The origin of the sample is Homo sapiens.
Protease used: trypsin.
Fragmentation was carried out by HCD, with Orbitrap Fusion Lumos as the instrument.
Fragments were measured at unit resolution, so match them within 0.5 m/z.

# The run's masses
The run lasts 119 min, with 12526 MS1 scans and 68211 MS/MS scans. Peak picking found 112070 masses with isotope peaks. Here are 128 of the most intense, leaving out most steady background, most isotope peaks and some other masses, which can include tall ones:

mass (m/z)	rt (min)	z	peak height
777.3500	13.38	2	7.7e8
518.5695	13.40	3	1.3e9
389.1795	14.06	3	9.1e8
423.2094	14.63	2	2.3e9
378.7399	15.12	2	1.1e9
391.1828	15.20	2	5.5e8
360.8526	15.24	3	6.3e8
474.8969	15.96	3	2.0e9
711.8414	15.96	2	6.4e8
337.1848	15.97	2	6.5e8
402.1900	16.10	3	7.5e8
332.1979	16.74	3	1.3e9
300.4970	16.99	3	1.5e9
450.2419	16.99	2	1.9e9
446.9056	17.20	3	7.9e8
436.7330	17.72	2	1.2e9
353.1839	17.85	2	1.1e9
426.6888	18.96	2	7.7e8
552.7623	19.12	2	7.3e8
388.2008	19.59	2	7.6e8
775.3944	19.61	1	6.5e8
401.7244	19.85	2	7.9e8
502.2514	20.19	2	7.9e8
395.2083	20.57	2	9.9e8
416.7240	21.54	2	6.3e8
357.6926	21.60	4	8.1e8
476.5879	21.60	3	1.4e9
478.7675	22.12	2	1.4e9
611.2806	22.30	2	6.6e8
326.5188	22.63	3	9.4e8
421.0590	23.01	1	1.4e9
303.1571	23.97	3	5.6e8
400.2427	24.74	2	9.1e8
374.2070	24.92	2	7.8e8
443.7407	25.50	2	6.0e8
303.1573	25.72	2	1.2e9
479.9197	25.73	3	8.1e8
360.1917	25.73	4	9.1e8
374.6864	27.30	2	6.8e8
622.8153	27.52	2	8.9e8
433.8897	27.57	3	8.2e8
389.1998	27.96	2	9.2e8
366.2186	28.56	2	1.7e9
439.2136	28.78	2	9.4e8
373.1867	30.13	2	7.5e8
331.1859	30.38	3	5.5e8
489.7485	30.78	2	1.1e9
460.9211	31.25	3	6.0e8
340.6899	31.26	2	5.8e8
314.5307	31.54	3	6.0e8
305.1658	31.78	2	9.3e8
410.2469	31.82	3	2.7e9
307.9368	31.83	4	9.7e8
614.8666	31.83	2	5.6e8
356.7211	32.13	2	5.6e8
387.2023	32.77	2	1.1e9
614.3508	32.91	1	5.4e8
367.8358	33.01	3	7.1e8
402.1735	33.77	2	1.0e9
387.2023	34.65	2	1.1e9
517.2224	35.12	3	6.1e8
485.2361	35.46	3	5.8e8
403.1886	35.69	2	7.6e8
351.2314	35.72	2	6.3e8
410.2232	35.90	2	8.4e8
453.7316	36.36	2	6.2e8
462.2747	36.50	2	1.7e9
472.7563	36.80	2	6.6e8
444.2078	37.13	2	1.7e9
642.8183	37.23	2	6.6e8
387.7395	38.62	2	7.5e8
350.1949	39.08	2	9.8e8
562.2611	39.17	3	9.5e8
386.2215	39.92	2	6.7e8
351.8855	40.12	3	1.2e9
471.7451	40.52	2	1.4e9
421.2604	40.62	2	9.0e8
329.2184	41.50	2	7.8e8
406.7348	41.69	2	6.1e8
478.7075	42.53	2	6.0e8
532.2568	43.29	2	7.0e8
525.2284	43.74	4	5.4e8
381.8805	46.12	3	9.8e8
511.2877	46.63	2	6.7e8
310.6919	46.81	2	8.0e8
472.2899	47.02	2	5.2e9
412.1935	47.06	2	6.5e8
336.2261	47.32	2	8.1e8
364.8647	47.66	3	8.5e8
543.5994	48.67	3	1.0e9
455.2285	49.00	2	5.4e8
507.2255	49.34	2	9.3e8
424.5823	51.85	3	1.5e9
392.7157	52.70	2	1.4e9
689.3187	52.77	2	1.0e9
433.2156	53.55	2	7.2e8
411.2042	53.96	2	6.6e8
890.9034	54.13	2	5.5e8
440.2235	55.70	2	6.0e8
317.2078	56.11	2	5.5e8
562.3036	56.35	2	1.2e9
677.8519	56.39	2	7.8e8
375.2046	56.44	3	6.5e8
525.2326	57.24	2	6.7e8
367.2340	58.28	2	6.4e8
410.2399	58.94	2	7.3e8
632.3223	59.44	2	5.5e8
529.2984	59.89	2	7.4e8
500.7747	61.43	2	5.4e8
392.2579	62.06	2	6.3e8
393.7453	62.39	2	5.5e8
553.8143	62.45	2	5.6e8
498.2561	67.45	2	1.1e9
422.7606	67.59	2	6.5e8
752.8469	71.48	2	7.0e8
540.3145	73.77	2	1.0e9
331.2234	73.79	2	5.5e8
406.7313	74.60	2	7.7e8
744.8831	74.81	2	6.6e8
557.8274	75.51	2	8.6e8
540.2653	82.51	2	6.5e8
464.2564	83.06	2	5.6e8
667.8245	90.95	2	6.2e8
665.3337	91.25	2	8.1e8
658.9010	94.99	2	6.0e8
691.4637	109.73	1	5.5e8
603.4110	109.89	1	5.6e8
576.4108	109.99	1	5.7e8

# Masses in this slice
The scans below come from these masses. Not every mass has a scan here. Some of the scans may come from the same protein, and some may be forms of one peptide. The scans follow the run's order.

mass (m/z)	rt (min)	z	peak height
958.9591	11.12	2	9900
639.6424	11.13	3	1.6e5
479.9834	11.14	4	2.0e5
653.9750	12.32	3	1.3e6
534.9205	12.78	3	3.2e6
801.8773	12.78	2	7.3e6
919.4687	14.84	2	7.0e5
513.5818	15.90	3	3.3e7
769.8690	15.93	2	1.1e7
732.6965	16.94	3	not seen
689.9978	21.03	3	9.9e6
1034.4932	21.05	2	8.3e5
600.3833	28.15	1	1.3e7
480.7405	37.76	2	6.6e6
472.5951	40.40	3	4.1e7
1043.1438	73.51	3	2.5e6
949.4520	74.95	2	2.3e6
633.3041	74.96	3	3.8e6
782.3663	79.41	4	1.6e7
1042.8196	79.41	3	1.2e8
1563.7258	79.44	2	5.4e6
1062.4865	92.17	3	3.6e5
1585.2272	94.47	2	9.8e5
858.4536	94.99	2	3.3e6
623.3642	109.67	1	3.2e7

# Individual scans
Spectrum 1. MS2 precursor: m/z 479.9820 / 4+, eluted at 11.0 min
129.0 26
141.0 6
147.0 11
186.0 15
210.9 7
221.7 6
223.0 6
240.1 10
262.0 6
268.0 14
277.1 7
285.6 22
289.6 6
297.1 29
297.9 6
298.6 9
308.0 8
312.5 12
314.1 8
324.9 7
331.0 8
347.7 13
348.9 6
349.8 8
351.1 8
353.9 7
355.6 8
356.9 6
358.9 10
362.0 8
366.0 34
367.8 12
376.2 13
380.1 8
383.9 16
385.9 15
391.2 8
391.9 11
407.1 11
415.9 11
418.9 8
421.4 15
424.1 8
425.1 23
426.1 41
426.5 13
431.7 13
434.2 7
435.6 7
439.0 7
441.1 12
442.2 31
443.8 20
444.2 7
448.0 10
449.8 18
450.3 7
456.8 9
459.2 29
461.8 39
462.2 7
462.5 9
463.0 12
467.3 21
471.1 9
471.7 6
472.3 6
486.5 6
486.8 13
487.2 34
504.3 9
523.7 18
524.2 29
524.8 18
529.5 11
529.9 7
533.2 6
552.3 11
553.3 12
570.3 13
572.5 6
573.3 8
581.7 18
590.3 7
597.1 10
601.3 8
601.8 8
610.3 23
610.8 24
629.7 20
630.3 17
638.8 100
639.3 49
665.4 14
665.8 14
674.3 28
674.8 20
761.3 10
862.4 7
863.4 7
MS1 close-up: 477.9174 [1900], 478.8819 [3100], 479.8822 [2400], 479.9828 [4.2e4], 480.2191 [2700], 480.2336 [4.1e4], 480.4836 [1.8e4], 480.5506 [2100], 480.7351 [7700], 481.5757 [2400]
Marked peaks:
* 147.0 = y1
* 262.0 = y2
* 376.2 = y4
* 504.3 = y5
* 761.3 = y7
* 862.4 = y8
* 524.2 = y10 2+
* 581.7 = y11 2+
* 610.3 = y12 2+
* 638.8 = y13 2+
* 674.3 = y14 2+
* 186.0 = b2
* 314.1 = b3
* 442.2 = b4
* 570.3 = b5
* 297.1 = b3-NH3
* 424.1 = b4-H2O
* 425.1 = b4-NH3
* 552.3 = b5-H2O
Best match: QGQQQAGGDGKTEQKGGDK, 99%
From: a variant or close relative of Heterogeneous nuclear ribonucleoprotein U (HNRNPU, Q00839)

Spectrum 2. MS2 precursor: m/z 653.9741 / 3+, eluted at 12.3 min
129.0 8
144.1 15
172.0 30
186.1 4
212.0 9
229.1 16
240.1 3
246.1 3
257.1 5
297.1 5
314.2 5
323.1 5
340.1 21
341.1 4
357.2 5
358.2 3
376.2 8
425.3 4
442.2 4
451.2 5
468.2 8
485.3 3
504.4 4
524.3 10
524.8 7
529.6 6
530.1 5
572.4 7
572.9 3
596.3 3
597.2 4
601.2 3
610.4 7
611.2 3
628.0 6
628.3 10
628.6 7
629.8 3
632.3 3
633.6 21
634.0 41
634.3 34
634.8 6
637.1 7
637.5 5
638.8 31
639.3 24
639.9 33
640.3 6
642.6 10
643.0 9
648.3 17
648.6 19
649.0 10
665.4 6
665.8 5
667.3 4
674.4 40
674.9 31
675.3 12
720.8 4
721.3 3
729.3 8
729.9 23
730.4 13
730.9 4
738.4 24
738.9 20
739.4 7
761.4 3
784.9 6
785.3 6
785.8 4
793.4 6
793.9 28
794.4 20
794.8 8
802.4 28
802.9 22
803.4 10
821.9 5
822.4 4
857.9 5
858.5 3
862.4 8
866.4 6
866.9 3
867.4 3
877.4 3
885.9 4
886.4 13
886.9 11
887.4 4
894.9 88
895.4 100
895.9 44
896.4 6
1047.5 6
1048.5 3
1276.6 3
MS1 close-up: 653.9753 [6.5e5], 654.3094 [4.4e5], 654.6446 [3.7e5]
Against scan 1, this peptide measures about 43.00 Da heavier. The peaks in common include that scan's y4, y5, y7, y8, y10 2+, y12 2+, y13 2+ and y14 2+. Moved by the same mass: that scan's b2 to 229.1, b3 to 357.2, b4 to 485.3.
Marked peaks:
* 376.2 = y4
* 504.4 = y5
* 632.3 = y6
* 761.4 = y7
* 862.4 = y8
* 1047.5 = y10
* 524.3 = y10 2+
* 610.4 = y12 2+
* 1276.6 = y13
* 638.8 = y13 2+
* 674.4 = y14 2+
* 738.4 = y15 2+
* 802.4 = y16 2+
* 866.4 = y17 2+
* 895.4 = y18 2+
* 172.0 = b1
* 229.1 = b2
* 357.2 = b3
* 485.3 = b4
* 129.0 = y1-H2O
* 212.0 = b2-NH3
* 340.1 = b3-NH3
* 468.2 = b4-NH3
* 596.3 = b5-NH3
* 667.3 = b6-NH3
* 144.1 = a1
* 793.9 = y16-NH3 2+ or y16-H2O 2+
* 886.4 = y18-NH3 2+ or y18-H2O 2+
* 648.3 = prec-H2O 3+
* 1048.5 = y10 isotope
Best match: [+43.0058]-QGQQQAGGDGKTEQKGGDK, 85%; alternatively something unlisted, 15%
From: a variant or close relative of Heterogeneous nuclear ribonucleoprotein U (HNRNPU, Q00839)

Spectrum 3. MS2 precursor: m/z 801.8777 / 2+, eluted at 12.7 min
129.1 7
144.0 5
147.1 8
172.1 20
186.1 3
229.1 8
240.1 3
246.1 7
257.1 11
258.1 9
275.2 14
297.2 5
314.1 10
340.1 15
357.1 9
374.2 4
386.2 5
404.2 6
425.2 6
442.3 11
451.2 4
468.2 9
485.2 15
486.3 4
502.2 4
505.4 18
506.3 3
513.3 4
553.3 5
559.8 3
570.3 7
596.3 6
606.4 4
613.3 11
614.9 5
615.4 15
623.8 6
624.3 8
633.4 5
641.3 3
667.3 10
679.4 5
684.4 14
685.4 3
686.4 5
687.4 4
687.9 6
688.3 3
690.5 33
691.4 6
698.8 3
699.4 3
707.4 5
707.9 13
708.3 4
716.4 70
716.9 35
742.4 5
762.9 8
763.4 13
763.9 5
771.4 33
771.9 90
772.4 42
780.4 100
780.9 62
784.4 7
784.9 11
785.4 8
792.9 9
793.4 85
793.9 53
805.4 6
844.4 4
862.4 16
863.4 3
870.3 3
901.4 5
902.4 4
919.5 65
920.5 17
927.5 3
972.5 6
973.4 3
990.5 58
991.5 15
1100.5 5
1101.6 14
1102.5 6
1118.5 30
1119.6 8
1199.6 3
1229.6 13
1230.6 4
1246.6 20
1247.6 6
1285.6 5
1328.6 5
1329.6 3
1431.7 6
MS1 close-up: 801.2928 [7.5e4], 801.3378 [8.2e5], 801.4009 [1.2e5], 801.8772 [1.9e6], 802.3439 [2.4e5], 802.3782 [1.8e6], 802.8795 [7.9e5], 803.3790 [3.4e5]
Relative to scan 2, this peptide measures about 357.16 Da lighter. Shared peaks include scan 2's b1, b2, b3 and b4. Moved by the same mass: that scan's y5 to 147.1 (y1 here), y6 to 275.2 (y2 here), y7 to 404.2 (y3 here), y8 to 505.4 (y4 here), y10 to 690.5 (y6 here).
Marked peaks:
* 147.1 = y1
* 275.2 = y2
* 404.2 = y3
* 505.4 = y4
* 633.4 = y5
* 690.5 = y6
* 805.4 = y7
* 862.4 = y8
* 919.5 = y9
* 990.5 = y10
* 1118.5 = y11
* 559.8 = y11 2+
* 1246.6 = y12
* 623.8 = y12 2+
* 687.9 = y13 2+
* 1431.7 = y14
* 716.4 = y14 2+
* 172.1 = b1
* 229.1 = b2
* 357.1 = b3
* 485.2 = b4
* 613.3 = b5
* 684.4 = b6
* 1199.6 = b12
* 1328.6 = b13
* 129.1 = y1-H2O
* 257.1 = y2-H2O
* 386.2 = y3-H2O
* 615.4 = y5-H2O
* 844.4 = y8-H2O
* 901.4 = y9-H2O
* 972.5 = y10-H2O
* 1100.5 = y11-H2O
* 1101.6 = y11-NH3
* 1229.6 = y12-NH3
* 340.1 = b3-NH3
* 468.2 = b4-NH3
* 596.3 = b5-NH3
* 667.3 = b6-NH3
* 780.4 = b8-H2O
* 144.0 = a1
* 792.9 = prec-H2O 2+
* 486.3 = b4 isotope
* 506.3 = y4 isotope
* 685.4 = b6 isotope
* 691.4 = y6 isotope
* 863.4 = y8 isotope
* 920.5 = y9 isotope
* 991.5 = y10 isotope
* 1102.5 = y11-NH3 isotope
* 1119.6 = y11 isotope
* 1230.6 = y12-NH3 isotope
* 1247.6 = y12 isotope
* 1329.6 = b13 isotope
Best match: [+43.0058]-QGQQQAGGDGKTEQK, 90%
From: a variant or close relative of Heterogeneous nuclear ribonucleoprotein U (HNRNPU, Q00839)

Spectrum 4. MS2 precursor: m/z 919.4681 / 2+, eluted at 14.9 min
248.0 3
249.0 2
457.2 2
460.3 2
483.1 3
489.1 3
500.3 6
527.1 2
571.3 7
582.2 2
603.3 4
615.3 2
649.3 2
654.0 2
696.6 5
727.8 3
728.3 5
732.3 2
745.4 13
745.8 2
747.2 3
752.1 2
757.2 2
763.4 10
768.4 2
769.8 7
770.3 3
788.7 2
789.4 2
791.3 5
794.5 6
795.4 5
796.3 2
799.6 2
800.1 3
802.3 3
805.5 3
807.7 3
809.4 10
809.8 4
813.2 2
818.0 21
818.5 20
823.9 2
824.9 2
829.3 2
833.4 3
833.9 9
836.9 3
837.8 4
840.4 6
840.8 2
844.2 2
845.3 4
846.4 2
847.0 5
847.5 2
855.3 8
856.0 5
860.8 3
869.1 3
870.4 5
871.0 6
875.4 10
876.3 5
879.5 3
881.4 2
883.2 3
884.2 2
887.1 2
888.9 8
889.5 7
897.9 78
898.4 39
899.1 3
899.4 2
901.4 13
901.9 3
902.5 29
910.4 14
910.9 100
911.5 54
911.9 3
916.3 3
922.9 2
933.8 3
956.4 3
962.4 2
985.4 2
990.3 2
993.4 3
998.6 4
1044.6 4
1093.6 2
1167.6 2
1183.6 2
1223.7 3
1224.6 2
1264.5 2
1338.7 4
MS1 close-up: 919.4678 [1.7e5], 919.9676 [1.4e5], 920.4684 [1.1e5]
Marked peaks:
* 615.3 = y7
* 840.4 = y10
* 1338.7 = y17
* 833.9 = y20 2+
* 728.3 = b8
* 998.6 = b11
* 1223.7 = b14
* 818.0 = b19 2+
* 1093.6 = y13-NH3
* 483.1 = b4-NH3
* 768.4 = b9-NH3
* 910.9 = prec-H2O 2+
Best match: K[+43.0058]KAEGGGGGGRPGAPAAGDGK, 80%; alternatively something unlisted, 20%
From: Heterogeneous nuclear ribonucleoprotein U (HNRNPU, Q00839), if the peptide is right

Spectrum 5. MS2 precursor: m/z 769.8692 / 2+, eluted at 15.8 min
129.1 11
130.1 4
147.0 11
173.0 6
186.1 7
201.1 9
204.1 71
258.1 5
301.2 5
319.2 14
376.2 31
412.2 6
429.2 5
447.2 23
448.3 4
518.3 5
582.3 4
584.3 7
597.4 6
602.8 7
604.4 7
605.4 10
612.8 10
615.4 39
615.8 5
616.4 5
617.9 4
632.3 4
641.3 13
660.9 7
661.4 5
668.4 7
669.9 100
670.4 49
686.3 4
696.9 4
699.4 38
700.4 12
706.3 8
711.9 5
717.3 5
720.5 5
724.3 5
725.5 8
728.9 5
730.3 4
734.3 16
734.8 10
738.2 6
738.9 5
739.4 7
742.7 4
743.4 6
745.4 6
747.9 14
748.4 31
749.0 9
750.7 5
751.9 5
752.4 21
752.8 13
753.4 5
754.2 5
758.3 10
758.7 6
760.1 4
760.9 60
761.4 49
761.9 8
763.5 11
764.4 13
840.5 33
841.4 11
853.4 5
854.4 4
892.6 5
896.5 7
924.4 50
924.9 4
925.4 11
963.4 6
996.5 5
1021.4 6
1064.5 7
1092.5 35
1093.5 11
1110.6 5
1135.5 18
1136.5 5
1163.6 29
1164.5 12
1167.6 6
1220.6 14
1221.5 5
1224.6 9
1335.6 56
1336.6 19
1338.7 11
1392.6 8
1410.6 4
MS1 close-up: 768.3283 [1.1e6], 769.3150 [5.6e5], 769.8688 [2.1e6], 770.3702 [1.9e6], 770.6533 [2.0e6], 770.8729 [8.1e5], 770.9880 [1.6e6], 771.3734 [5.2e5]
Marked peaks:
* 147.0 = y1
* 204.1 = y2
* 319.2 = y3
* 376.2 = y4
* 447.2 = y5
* 518.3 = y6
* 615.4 = y7
* 686.3 = y8
* 743.4 = y9
* 840.5 = y10
* 996.5 = y11
* 1110.6 = y13
* 1167.6 = y14
* 584.3 = y14 2+
* 1224.6 = y15
* 612.8 = y15 2+
* 641.3 = y16 2+
* 1338.7 = y17
* 669.9 = y17 2+
* 734.3 = y18 2+
* 201.1 = b2
* 258.1 = b3
* 699.4 = b9
* 853.4 = b11
* 924.4 = b12
* 1021.4 = b13
* 1092.5 = b14
* 1163.6 = b15
* 1220.6 = b16
* 1335.6 = b17
* 1392.6 = b18
* 129.1 = y1-H2O
* 186.1 = y2-H2O
* 301.2 = y3-H2O
* 597.4 = y7-H2O
* 173.0 = a2
* 896.5 = a12
* 1064.5 = a14
* 1135.5 = a15
* 760.9 = prec-H2O 2+
* 448.3 = y5 isotope
* 700.4 = b9 isotope
* 841.4 = y10 isotope
* 1164.5 = b15 isotope
* 1221.5 = b16 isotope
* 1336.6 = b17 isotope
Best match: AEGGGGGGRPGAPAAGDGK, 99%
From: Heterogeneous nuclear ribonucleoprotein U (HNRNPU, Q00839)

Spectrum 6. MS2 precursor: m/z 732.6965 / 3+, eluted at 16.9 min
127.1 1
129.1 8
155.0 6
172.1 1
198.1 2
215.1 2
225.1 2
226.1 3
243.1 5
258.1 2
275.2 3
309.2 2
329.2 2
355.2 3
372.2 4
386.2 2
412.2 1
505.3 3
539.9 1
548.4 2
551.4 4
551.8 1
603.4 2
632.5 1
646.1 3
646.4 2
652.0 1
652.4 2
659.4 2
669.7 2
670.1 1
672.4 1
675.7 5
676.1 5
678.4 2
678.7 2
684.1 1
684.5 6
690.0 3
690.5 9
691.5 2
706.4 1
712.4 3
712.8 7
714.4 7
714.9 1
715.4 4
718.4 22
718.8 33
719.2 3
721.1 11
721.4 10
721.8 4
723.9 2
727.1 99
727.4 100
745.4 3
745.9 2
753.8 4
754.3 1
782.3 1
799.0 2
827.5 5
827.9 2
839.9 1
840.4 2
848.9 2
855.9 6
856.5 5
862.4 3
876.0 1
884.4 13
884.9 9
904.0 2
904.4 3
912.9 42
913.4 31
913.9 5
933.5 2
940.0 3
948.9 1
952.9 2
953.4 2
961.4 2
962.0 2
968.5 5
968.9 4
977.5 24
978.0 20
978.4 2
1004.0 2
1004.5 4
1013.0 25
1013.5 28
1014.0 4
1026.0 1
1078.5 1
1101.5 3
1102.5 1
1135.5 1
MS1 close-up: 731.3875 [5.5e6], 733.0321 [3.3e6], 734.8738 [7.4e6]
Marked peaks:
* 275.2 = y2
* 505.3 = y4
* 690.5 = y6
* 862.4 = y8
* 1004.5 = y10
* 1101.5 = y11
* 799.0 = y17 2+
* 827.5 = y18 2+
* 855.9 = y19 2+
* 884.4 = y20 2+
* 912.9 = y21 2+
* 977.5 = y22 2+
* 1013.5 = y23 2+
* 243.1 = b2
* 372.2 = b3
* 714.4 = b9
* 753.8 = b18 2+
* 961.4 = b22 2+
* 129.1 = y1-H2O
* 258.1 = y2-NH3
* 226.1 = b2-NH3
* 355.2 = b3-NH3
* 727.1 = prec-H2O 3+
* 691.5 = y6 isotope
* 1102.5 = y11 isotope
Best match: [+43.0058]-KAEGGGGGGRPGAPAAGDGKTEQK, 75%; alternatively K[+43.0058]AEGGGGGGRPGAPAAGDGKTEQK, 15%
Same sequence; the site is what is uncertain.
From: Heterogeneous nuclear ribonucleoprotein U (HNRNPU, Q00839)

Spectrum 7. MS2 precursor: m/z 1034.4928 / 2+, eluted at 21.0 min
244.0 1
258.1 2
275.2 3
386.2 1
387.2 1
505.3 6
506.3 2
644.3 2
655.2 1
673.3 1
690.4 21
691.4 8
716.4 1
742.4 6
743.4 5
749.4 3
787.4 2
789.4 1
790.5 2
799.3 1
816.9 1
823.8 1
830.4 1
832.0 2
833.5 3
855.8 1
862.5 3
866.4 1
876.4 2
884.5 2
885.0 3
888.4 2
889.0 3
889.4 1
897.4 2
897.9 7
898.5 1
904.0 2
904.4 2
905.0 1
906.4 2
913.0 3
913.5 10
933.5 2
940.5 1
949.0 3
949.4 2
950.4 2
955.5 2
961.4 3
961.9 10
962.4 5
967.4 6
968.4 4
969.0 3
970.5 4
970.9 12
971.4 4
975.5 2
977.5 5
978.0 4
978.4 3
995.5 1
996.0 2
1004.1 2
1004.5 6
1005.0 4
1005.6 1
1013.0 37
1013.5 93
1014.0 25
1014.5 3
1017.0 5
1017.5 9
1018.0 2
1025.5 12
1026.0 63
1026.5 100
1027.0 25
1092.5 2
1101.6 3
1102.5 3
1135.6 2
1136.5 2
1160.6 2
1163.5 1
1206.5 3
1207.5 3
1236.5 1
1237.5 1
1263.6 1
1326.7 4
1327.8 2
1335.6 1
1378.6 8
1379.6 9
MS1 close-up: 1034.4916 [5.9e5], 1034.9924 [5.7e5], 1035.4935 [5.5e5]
Marked peaks:
* 275.2 = y2
* 505.3 = y4
* 690.4 = y6
* 862.5 = y8
* 933.5 = y9
* 1004.5 = y10
* 1101.6 = y11
* 1326.7 = y14
* 913.0 = y21 2+
* 977.5 = y22 2+
* 742.4 = b9
* 967.4 = b12
* 1135.6 = b14
* 1206.5 = b15
* 1378.6 = b17
* 258.1 = y2-NH3
* 949.4 = b12-H2O
* 1025.5 = prec-H2O 2+
* 506.3 = y4 isotope
* 691.4 = y6 isotope
* 968.4 = b12 isotope
* 1136.5 = b14 isotope
* 1327.8 = y14 isotope
* 1379.6 = b17 isotope
Best match: [+43.0058]-AEGGGGGGRPGAPAAGDGKTEQK, 85%; alternatively something unlisted, 15%
From: Heterogeneous nuclear ribonucleoprotein U (HNRNPU, Q00839)

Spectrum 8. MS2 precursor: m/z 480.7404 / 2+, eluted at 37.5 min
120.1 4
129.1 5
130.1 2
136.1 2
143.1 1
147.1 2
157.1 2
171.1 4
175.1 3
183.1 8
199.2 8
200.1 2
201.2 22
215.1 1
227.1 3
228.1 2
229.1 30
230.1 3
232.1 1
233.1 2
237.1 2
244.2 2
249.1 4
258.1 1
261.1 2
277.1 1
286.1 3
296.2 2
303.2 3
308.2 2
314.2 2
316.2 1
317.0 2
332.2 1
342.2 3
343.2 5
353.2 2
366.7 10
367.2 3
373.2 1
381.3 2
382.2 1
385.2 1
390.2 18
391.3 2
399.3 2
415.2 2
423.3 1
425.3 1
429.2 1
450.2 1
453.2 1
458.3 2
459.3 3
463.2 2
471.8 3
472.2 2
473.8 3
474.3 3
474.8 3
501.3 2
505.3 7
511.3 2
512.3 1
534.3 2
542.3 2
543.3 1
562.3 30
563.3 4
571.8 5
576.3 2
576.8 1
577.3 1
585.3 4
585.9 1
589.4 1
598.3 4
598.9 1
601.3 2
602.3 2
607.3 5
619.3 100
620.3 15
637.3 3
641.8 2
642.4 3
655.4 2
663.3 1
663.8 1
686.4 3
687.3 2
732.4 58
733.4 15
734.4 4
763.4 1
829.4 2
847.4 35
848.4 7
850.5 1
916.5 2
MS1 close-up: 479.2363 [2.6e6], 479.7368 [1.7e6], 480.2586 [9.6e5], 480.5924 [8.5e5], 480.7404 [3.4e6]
Marked peaks:
* 175.1 = y1
* 303.2 = y3
* 390.2 = y4
* 505.3 = y5
* 562.3 = y6
* 619.3 = y7
* 732.4 = y8
* 366.7 = y8 2+
* 847.4 = y9
* 229.1 = b2
* 342.2 = b3
* 602.3 = y7-NH3
* 829.4 = y9-H2O
* 201.2 = a2
* 471.8 = prec-H2O 2+
* 391.3 = y4 isotope
* 563.3 = y6 isotope
* 620.3 = y7 isotope
* 733.4 = y8 isotope
* 848.4 = y9 isotope
Best match: LDLGGDSAGR, 99%
From: Heterogeneous nuclear ribonucleoprotein U (HNRNPU, Q00839)

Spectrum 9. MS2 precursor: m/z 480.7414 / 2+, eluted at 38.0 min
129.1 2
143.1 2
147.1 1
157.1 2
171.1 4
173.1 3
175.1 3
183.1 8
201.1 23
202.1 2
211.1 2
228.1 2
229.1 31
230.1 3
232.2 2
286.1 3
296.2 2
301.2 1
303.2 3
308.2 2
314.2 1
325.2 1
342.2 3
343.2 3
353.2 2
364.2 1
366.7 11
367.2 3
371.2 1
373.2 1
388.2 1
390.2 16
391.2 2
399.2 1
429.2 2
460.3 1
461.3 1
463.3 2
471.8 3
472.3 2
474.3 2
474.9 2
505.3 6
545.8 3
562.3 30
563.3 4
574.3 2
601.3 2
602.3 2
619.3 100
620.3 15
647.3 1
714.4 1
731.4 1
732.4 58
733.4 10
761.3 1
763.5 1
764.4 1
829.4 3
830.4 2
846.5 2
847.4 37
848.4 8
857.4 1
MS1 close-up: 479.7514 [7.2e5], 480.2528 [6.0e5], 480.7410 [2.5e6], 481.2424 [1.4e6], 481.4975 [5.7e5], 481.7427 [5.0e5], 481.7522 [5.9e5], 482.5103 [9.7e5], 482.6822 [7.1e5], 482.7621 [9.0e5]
Same precursor as scan 8. Shared peaks include scan 8's y3, y4, y5, y6, y7, y8, y8 2+ and y9.
Marked peaks:
* 175.1 = y1
* 232.2 = y2
* 303.2 = y3
* 390.2 = y4
* 505.3 = y5
* 562.3 = y6
* 619.3 = y7
* 732.4 = y8
* 366.7 = y8 2+
* 847.4 = y9
* 229.1 = b2
* 342.2 = b3
* 157.1 = y1-H2O
* 286.1 = y3-NH3
* 829.4 = y9-H2O
* 201.1 = a2
* 471.8 = prec-H2O 2+
* 391.2 = y4 isotope
* 563.3 = y6 isotope
* 620.3 = y7 isotope
* 733.4 = y8 isotope
* 848.4 = y9 isotope
Best match: LDLGGDSAGR, 99%
From: Heterogeneous nuclear ribonucleoprotein U (HNRNPU, Q00839)

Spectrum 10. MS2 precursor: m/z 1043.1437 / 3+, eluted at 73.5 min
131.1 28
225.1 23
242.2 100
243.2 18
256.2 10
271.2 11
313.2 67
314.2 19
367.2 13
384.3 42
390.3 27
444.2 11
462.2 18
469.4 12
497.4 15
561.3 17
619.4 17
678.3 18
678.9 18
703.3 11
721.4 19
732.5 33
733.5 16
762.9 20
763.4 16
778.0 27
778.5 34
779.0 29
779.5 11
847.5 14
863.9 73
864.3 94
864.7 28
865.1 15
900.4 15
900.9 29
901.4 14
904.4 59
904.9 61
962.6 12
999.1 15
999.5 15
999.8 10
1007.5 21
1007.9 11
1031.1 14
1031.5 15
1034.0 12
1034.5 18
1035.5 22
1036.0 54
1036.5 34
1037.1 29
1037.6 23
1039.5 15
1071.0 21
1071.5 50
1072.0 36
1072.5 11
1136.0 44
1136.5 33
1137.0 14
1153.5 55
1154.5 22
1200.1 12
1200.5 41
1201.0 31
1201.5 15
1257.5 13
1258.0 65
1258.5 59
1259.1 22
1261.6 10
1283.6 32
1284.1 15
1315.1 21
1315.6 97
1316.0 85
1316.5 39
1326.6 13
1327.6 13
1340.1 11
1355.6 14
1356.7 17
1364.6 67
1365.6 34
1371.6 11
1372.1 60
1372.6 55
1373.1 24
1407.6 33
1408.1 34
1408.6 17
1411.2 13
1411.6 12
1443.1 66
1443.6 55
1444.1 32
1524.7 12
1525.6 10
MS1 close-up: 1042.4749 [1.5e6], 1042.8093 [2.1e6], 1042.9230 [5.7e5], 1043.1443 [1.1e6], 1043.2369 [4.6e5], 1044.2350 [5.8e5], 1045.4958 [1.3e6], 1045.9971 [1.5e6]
Marked peaks:
* 390.3 = y4
* 619.4 = y7
* 732.5 = y8
* 847.5 = y9
* 900.9 = y19 2+
* 1007.5 = y21 2+
* 1036.0 = y22 2+
* 1071.5 = y23 2+
* 1136.0 = y24 2+
* 1200.5 = y25 2+
* 1258.0 = y26 2+
* 1315.6 = y27 2+
* 1372.1 = y28 2+
* 1408.1 = y29 2+
* 1443.1 = y30 2+
* 962.6 = y30 3+
* 242.2 = b2
* 313.2 = b3
* 384.3 = b4
* 497.4 = b5
* 1326.6 = b13
* 1283.6 = b26 2+
* 1355.6 = y15-NH3
* 225.1 = b2-NH3
* 1039.5 = b10-NH3
* 1031.5 = b21-H2O 2+
* 733.5 = y8 isotope
* 1327.6 = b13 isotope
Best match: LQAALDDEEAGGRPAMEPGNGSLDLGGDSAGR as its M+1 isotope, 50%; alternatively LQAALDDEEAGGRPAMEPGN[+0.9840]GSLDLGGDSAGR, 30%; alternatively something unlisted, 20%
From: Heterogeneous nuclear ribonucleoprotein U (HNRNPU, Q00839)

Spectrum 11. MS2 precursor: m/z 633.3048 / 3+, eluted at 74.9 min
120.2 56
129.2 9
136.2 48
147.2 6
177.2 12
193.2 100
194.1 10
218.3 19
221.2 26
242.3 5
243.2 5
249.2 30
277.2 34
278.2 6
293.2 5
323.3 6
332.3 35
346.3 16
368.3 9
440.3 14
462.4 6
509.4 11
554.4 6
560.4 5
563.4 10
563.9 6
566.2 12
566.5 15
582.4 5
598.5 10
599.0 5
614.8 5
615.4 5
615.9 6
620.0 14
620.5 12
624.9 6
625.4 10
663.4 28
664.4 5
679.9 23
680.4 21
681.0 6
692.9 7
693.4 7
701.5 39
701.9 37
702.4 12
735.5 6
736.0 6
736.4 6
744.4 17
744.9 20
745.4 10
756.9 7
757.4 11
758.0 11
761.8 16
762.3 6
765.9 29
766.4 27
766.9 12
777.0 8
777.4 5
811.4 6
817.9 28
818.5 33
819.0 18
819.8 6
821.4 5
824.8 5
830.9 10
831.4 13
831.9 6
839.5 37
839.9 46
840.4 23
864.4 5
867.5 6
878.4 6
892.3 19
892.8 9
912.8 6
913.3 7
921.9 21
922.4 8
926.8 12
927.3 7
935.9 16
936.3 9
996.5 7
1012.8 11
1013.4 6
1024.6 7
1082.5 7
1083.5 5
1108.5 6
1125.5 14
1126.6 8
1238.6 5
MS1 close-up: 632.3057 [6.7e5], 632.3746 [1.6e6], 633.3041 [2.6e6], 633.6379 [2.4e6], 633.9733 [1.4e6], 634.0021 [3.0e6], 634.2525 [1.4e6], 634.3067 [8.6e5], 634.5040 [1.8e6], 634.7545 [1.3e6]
Marked peaks:
* 147.2 = y1
* 218.3 = y2
* 625.4 = y5
* 867.5 = y7
* 996.5 = y8
* 1125.5 = y9
* 563.4 = y9 2+
* 1238.6 = y10
* 620.0 = y10 2+
* 701.5 = y11 2+
* 765.9 = y12 2+
* 839.5 = y13 2+
* 221.2 = b2
* 368.3 = b3
* 249.2 = b4 2+
* 762.3 = b12 2+
* 129.2 = y1-H2O
* 735.5 = y6-H2O
* 193.2 = a2
* 120.2 = imm(F)
* 136.2 = imm(Y)
* 1126.6 = y9 isotope
Best match: GYFEYIEENKYSR[+0.9840]AK, 85%; alternatively something unlisted, 15%
From: Heterogeneous nuclear ribonucleoprotein U (HNRNPU, Q00839)

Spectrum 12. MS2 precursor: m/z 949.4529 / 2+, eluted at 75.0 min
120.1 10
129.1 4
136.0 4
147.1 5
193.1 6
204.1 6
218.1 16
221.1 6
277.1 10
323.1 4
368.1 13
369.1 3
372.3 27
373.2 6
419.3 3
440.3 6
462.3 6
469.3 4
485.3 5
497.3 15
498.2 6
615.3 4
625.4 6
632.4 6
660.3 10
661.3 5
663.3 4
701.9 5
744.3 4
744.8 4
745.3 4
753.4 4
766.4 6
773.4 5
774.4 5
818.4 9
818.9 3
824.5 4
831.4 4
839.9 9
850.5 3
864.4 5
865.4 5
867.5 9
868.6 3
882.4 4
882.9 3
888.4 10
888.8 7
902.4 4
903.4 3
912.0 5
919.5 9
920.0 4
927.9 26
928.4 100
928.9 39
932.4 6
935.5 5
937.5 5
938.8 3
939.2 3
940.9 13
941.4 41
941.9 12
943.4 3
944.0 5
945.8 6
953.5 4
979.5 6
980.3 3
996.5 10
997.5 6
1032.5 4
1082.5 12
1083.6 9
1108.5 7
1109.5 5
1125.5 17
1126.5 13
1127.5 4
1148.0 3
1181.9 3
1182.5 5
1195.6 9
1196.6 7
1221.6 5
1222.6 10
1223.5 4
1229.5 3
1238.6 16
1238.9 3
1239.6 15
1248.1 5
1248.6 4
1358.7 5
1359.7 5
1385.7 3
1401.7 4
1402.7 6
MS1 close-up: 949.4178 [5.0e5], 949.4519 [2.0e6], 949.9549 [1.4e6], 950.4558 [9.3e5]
The same neutral mass as scan 11, at another charge and at about the same time. The peaks in common include that scan's b3, y1, y2, y5, y7, y8, y9 and y10.
Marked peaks:
* 147.1 = y1
* 218.1 = y2
* 462.3 = y4
* 625.4 = y5
* 753.4 = y6
* 867.5 = y7
* 996.5 = y8
* 1125.5 = y9
* 1238.6 = y10
* 1401.7 = y11
* 221.1 = b2
* 368.1 = b3
* 497.3 = b4
* 660.3 = b5
* 773.4 = b6
* 902.4 = b7
* 129.1 = y1-H2O
* 979.5 = y8-NH3
* 1108.5 = y9-NH3
* 1221.6 = y10-NH3
* 193.1 = a2
* 469.3 = a4
* 745.3 = a6
* 941.4 = prec-NH3 2+
* 120.1 = imm(F)
* 136.0 = imm(Y)
* 369.1 = b3 isotope
* 498.2 = b4 isotope
* 661.3 = b5 isotope
* 868.6 = y7 isotope
* 980.3 = y8-NH3 isotope
* 997.5 = y8 isotope
* 1109.5 = y9-NH3 isotope
* 1126.5 = y9 isotope
Best match: GYFEYIEENKYSR[+0.9840]AK, 85%; alternatively something unlisted, 15%
From: Heterogeneous nuclear ribonucleoprotein U (HNRNPU, Q00839)

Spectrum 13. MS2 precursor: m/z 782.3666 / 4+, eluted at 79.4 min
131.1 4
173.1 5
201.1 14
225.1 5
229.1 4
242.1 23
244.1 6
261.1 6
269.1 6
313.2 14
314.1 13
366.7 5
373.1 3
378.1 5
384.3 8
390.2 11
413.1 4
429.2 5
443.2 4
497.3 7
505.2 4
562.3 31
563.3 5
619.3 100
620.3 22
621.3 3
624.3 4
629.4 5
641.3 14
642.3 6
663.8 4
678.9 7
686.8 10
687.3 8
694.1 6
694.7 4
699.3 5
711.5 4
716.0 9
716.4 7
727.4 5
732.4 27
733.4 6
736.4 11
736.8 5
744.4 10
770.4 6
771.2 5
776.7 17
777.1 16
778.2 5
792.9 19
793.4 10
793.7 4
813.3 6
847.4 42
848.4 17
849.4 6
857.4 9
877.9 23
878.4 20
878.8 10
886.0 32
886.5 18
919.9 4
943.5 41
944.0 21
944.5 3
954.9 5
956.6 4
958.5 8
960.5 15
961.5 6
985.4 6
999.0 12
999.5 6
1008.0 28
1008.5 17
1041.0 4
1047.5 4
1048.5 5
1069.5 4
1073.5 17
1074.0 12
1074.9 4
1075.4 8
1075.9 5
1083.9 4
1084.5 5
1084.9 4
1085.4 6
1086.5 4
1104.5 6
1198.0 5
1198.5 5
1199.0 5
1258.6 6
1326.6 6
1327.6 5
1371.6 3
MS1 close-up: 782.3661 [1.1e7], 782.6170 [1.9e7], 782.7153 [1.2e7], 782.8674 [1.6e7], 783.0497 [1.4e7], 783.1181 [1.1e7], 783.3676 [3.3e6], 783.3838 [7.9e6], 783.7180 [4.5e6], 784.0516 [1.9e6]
Relative to scan 9, this peptide measures about 2165.97 Da heavier. Recurring here: that scan's y4, y5, y6, y7, y8, y8 2+ and y9.
Marked peaks:
* 390.2 = y4
* 505.2 = y5
* 562.3 = y6
* 619.3 = y7
* 732.4 = y8
* 366.7 = y8 2+
* 847.4 = y9
* 960.5 = y10
* 1047.5 = y11
* 1104.5 = y12
* 686.8 = y15 2+
* 1008.0 = y21 2+
* 242.1 = b2
* 313.2 = b3
* 384.3 = b4
* 497.3 = b5
* 727.4 = b7
* 985.4 = b9
* 1326.6 = b13
* 877.9 = b17 2+
* 943.5 = y10-NH3
* 563.3 = y6 isotope
* 620.3 = y7 isotope
* 733.4 = y8 isotope
* 848.4 = y9 isotope
* 961.5 = y10 isotope
* 1327.6 = b13 isotope
Best match: LQAALDDEEAGGRPAMEPGNGSLDLGGDSAGR, 99%
From: Heterogeneous nuclear ribonucleoprotein U (HNRNPU, Q00839)

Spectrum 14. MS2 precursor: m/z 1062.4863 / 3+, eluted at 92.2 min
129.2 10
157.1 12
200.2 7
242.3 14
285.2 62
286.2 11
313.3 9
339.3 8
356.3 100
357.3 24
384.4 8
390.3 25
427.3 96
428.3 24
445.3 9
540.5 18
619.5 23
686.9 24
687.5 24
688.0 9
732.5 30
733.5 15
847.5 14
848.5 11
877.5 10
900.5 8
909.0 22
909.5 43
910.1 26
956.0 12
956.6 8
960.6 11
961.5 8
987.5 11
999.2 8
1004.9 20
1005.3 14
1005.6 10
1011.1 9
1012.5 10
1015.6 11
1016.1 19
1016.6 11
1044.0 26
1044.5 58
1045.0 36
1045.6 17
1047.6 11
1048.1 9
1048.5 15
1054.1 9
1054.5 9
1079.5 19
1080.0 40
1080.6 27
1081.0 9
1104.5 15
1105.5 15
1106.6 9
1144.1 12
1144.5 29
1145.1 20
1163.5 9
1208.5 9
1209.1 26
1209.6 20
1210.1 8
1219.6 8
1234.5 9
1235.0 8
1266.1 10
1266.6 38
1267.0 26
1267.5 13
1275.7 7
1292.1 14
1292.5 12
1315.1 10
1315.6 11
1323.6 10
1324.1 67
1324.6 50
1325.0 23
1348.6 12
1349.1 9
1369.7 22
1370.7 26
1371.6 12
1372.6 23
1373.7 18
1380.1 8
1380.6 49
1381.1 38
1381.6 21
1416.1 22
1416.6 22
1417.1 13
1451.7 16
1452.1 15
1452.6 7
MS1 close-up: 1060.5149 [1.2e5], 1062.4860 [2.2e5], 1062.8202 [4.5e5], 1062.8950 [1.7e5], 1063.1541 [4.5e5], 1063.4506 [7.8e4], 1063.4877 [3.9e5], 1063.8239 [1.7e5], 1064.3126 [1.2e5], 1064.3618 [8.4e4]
Relative to scan 13, this peptide measures about 59.00 Da heavier. Recurring here: scan 13's y4, y7, y8, y9, y10, y11 and y15 2+.
Marked peaks:
* 390.3 = y4
* 619.5 = y7
* 732.5 = y8
* 847.5 = y9
* 960.6 = y10
* 1047.6 = y11
* 1275.7 = y14
* 1372.6 = y15
* 686.9 = y15 2+
* 909.0 = y19 2+
* 1015.6 = y21 2+
* 1044.0 = y22 2+
* 1079.5 = y23 2+
* 1144.1 = y24 2+
* 1266.1 = y26 2+
* 1324.1 = y27 2+
* 1380.6 = y28 2+
* 285.2 = b2
* 356.3 = b3
* 427.3 = b4
* 540.5 = b5
* 1369.7 = b13
* 956.0 = b18 2+
* 339.3 = b3-NH3
* 129.2 = a1
* 157.1 = b1 or y1-H2O
* 1104.5 = y12 or b22-H2O 2+
* 357.3 = b3 isotope
* 428.3 = b4 isotope
* 733.5 = y8 isotope
* 961.5 = y10 isotope
* 1373.7 = y15 isotope
Best match: [+43.0058]-LQAALDDEEAGGRPAM[+15.9949]EPGNGSLDLGGDSAGR, 85%; alternatively something unlisted, 15%
From: Heterogeneous nuclear ribonucleoprotein U (HNRNPU, Q00839)

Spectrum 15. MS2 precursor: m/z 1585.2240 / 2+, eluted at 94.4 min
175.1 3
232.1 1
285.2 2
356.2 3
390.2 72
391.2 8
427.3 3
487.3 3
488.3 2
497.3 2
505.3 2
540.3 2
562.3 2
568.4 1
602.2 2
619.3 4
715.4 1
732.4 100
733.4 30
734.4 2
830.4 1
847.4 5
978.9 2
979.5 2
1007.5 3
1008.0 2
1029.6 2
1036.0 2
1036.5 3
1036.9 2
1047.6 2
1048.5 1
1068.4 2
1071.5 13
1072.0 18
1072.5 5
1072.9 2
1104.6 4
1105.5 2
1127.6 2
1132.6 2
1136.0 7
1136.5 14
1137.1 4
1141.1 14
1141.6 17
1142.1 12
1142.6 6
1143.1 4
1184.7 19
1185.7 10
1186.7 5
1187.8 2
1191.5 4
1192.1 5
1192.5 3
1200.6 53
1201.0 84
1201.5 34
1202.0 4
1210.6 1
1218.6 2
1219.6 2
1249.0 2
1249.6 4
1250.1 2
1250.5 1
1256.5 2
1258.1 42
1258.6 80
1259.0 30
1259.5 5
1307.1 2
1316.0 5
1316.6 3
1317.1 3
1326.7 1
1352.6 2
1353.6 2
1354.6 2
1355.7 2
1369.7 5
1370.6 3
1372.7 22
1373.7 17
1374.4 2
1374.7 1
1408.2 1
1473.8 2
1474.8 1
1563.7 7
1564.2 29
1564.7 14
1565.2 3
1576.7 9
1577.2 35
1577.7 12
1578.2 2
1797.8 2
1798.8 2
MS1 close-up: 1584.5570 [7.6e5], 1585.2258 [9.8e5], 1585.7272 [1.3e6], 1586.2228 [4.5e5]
Compared with scan 14, this peptide measures about 16.00 Da lighter. Shared peaks include scan 14's b4, b13, y4, y7, y8, y9, y11 and y15. Moved by the same mass, divided by the ion's charge: scan 14's y21 2+ to 1007.5, y22 2+ to 1036.0, y23 2+ to 1072.0, y24 2+ to 1136.0, y26 2+ to 1258.1.
Marked peaks:
* 175.1 = y1
* 390.2 = y4
* 505.3 = y5
* 562.3 = y6
* 619.3 = y7
* 732.4 = y8
* 847.4 = y9
* 1047.6 = y11
* 1104.6 = y12
* 1218.6 = y13
* 1372.7 = y15
* 1007.5 = y21 2+
* 1036.0 = y22 2+
* 1072.0 = y23 2+
* 1136.0 = y24 2+
* 1201.0 = y25 2+
* 1258.1 = y26 2+
* 356.2 = b3
* 427.3 = b4
* 1369.7 = b13
* 1797.8 = b17
* 487.3 = y5-H2O
* 1029.6 = y11-H2O
* 391.2 = y4 isotope
* 733.4 = y8 isotope
* 1048.5 = y11 isotope
* 1105.5 = y12 isotope
* 1219.6 = y13 isotope
* 1370.6 = b13 isotope
* 1373.7 = y15 isotope
* 1798.8 = b17 isotope
Best match: [+43.0058]-LQAALDDEEAGGRPAMEPGNGSLDLGGDSAGR, 60%; alternatively something unlisted, 40%
From: Heterogeneous nuclear ribonucleoprotein U (HNRNPU, Q00839), if the peptide is right

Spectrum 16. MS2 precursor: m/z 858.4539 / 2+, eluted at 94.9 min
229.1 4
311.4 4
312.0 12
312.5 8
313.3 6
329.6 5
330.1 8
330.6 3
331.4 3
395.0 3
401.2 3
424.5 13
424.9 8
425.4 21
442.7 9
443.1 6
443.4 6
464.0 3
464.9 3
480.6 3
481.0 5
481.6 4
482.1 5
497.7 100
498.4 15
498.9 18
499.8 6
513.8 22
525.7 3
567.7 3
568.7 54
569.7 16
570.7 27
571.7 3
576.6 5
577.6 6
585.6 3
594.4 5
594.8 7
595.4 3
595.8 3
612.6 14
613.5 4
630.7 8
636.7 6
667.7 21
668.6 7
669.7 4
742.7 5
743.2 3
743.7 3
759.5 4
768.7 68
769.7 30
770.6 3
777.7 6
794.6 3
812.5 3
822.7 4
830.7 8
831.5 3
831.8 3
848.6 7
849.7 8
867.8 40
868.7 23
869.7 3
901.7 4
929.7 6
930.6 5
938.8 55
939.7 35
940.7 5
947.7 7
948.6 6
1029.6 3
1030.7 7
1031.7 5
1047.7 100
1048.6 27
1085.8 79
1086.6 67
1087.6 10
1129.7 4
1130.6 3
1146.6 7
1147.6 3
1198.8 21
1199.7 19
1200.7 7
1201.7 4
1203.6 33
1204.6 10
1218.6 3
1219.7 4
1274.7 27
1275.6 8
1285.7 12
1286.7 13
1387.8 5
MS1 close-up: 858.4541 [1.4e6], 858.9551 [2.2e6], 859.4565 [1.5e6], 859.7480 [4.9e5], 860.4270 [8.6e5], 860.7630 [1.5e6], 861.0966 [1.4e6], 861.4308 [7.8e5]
Marked peaks: -
Best match: unknown

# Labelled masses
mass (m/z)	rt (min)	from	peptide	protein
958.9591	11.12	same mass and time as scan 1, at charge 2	QGQQQAGGDGKTEQKGGDK	a variant or close relative of HNRNPU
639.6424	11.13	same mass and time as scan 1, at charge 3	QGQQQAGGDGKTEQKGGDK	a variant or close relative of HNRNPU
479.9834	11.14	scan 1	QGQQQAGGDGKTEQKGGDK	a variant or close relative of HNRNPU
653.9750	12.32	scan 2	[+43.0058]-QGQQQAGGDGKTEQKGGDK	a variant or close relative of HNRNPU
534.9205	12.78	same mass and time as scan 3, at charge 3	[+43.0058]-QGQQQAGGDGKTEQK	a variant or close relative of HNRNPU
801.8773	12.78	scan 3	[+43.0058]-QGQQQAGGDGKTEQK	a variant or close relative of HNRNPU
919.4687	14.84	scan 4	K[+43.0058]KAEGGGGGGRPGAPAAGDGK (uncertain)	HNRNPU, if the peptide is right
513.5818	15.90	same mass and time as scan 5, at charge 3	AEGGGGGGRPGAPAAGDGK	HNRNPU
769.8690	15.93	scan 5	AEGGGGGGRPGAPAAGDGK	HNRNPU
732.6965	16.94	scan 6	[+43.0058]-KAEGGGGGGRPGAPAAGDGKTEQK (site uncertain)	HNRNPU
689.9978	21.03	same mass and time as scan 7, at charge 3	[+43.0058]-AEGGGGGGRPGAPAAGDGKTEQK	HNRNPU
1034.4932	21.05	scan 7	[+43.0058]-AEGGGGGGRPGAPAAGDGKTEQK	HNRNPU
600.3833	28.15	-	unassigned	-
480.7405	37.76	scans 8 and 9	LDLGGDSAGR	HNRNPU
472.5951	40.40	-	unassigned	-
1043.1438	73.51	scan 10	LQAALDDEEAGGRPAMEPGNGSLDLGGDSAGR as its M+1 isotope (modification uncertain)	HNRNPU
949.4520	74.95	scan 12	GYFEYIEENKYSR[+0.9840]AK	HNRNPU
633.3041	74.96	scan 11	GYFEYIEENKYSR[+0.9840]AK	HNRNPU
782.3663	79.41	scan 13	LQAALDDEEAGGRPAMEPGNGSLDLGGDSAGR	HNRNPU
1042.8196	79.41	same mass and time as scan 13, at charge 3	LQAALDDEEAGGRPAMEPGNGSLDLGGDSAGR	HNRNPU
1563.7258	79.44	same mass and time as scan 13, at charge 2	LQAALDDEEAGGRPAMEPGNGSLDLGGDSAGR	HNRNPU
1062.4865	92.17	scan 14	[+43.0058]-LQAALDDEEAGGRPAM[+15.9949]EPGNGSLDLGGDSAGR	HNRNPU
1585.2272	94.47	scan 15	[+43.0058]-LQAALDDEEAGGRPAMEPGNGSLDLGGDSAGR (uncertain)	HNRNPU, if the peptide is right
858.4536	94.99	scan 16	unassigned	-
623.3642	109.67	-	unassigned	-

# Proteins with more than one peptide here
- Scans 1, 2, 3, 5, 6, 7, 8, 9, 10, 11, 12, 13 and 14: 8 peptides of Heterogeneous nuclear ribonucleoprotein U (HNRNPU, Q00839) or of its close relatives. Scans 4 and 15 may belong here too.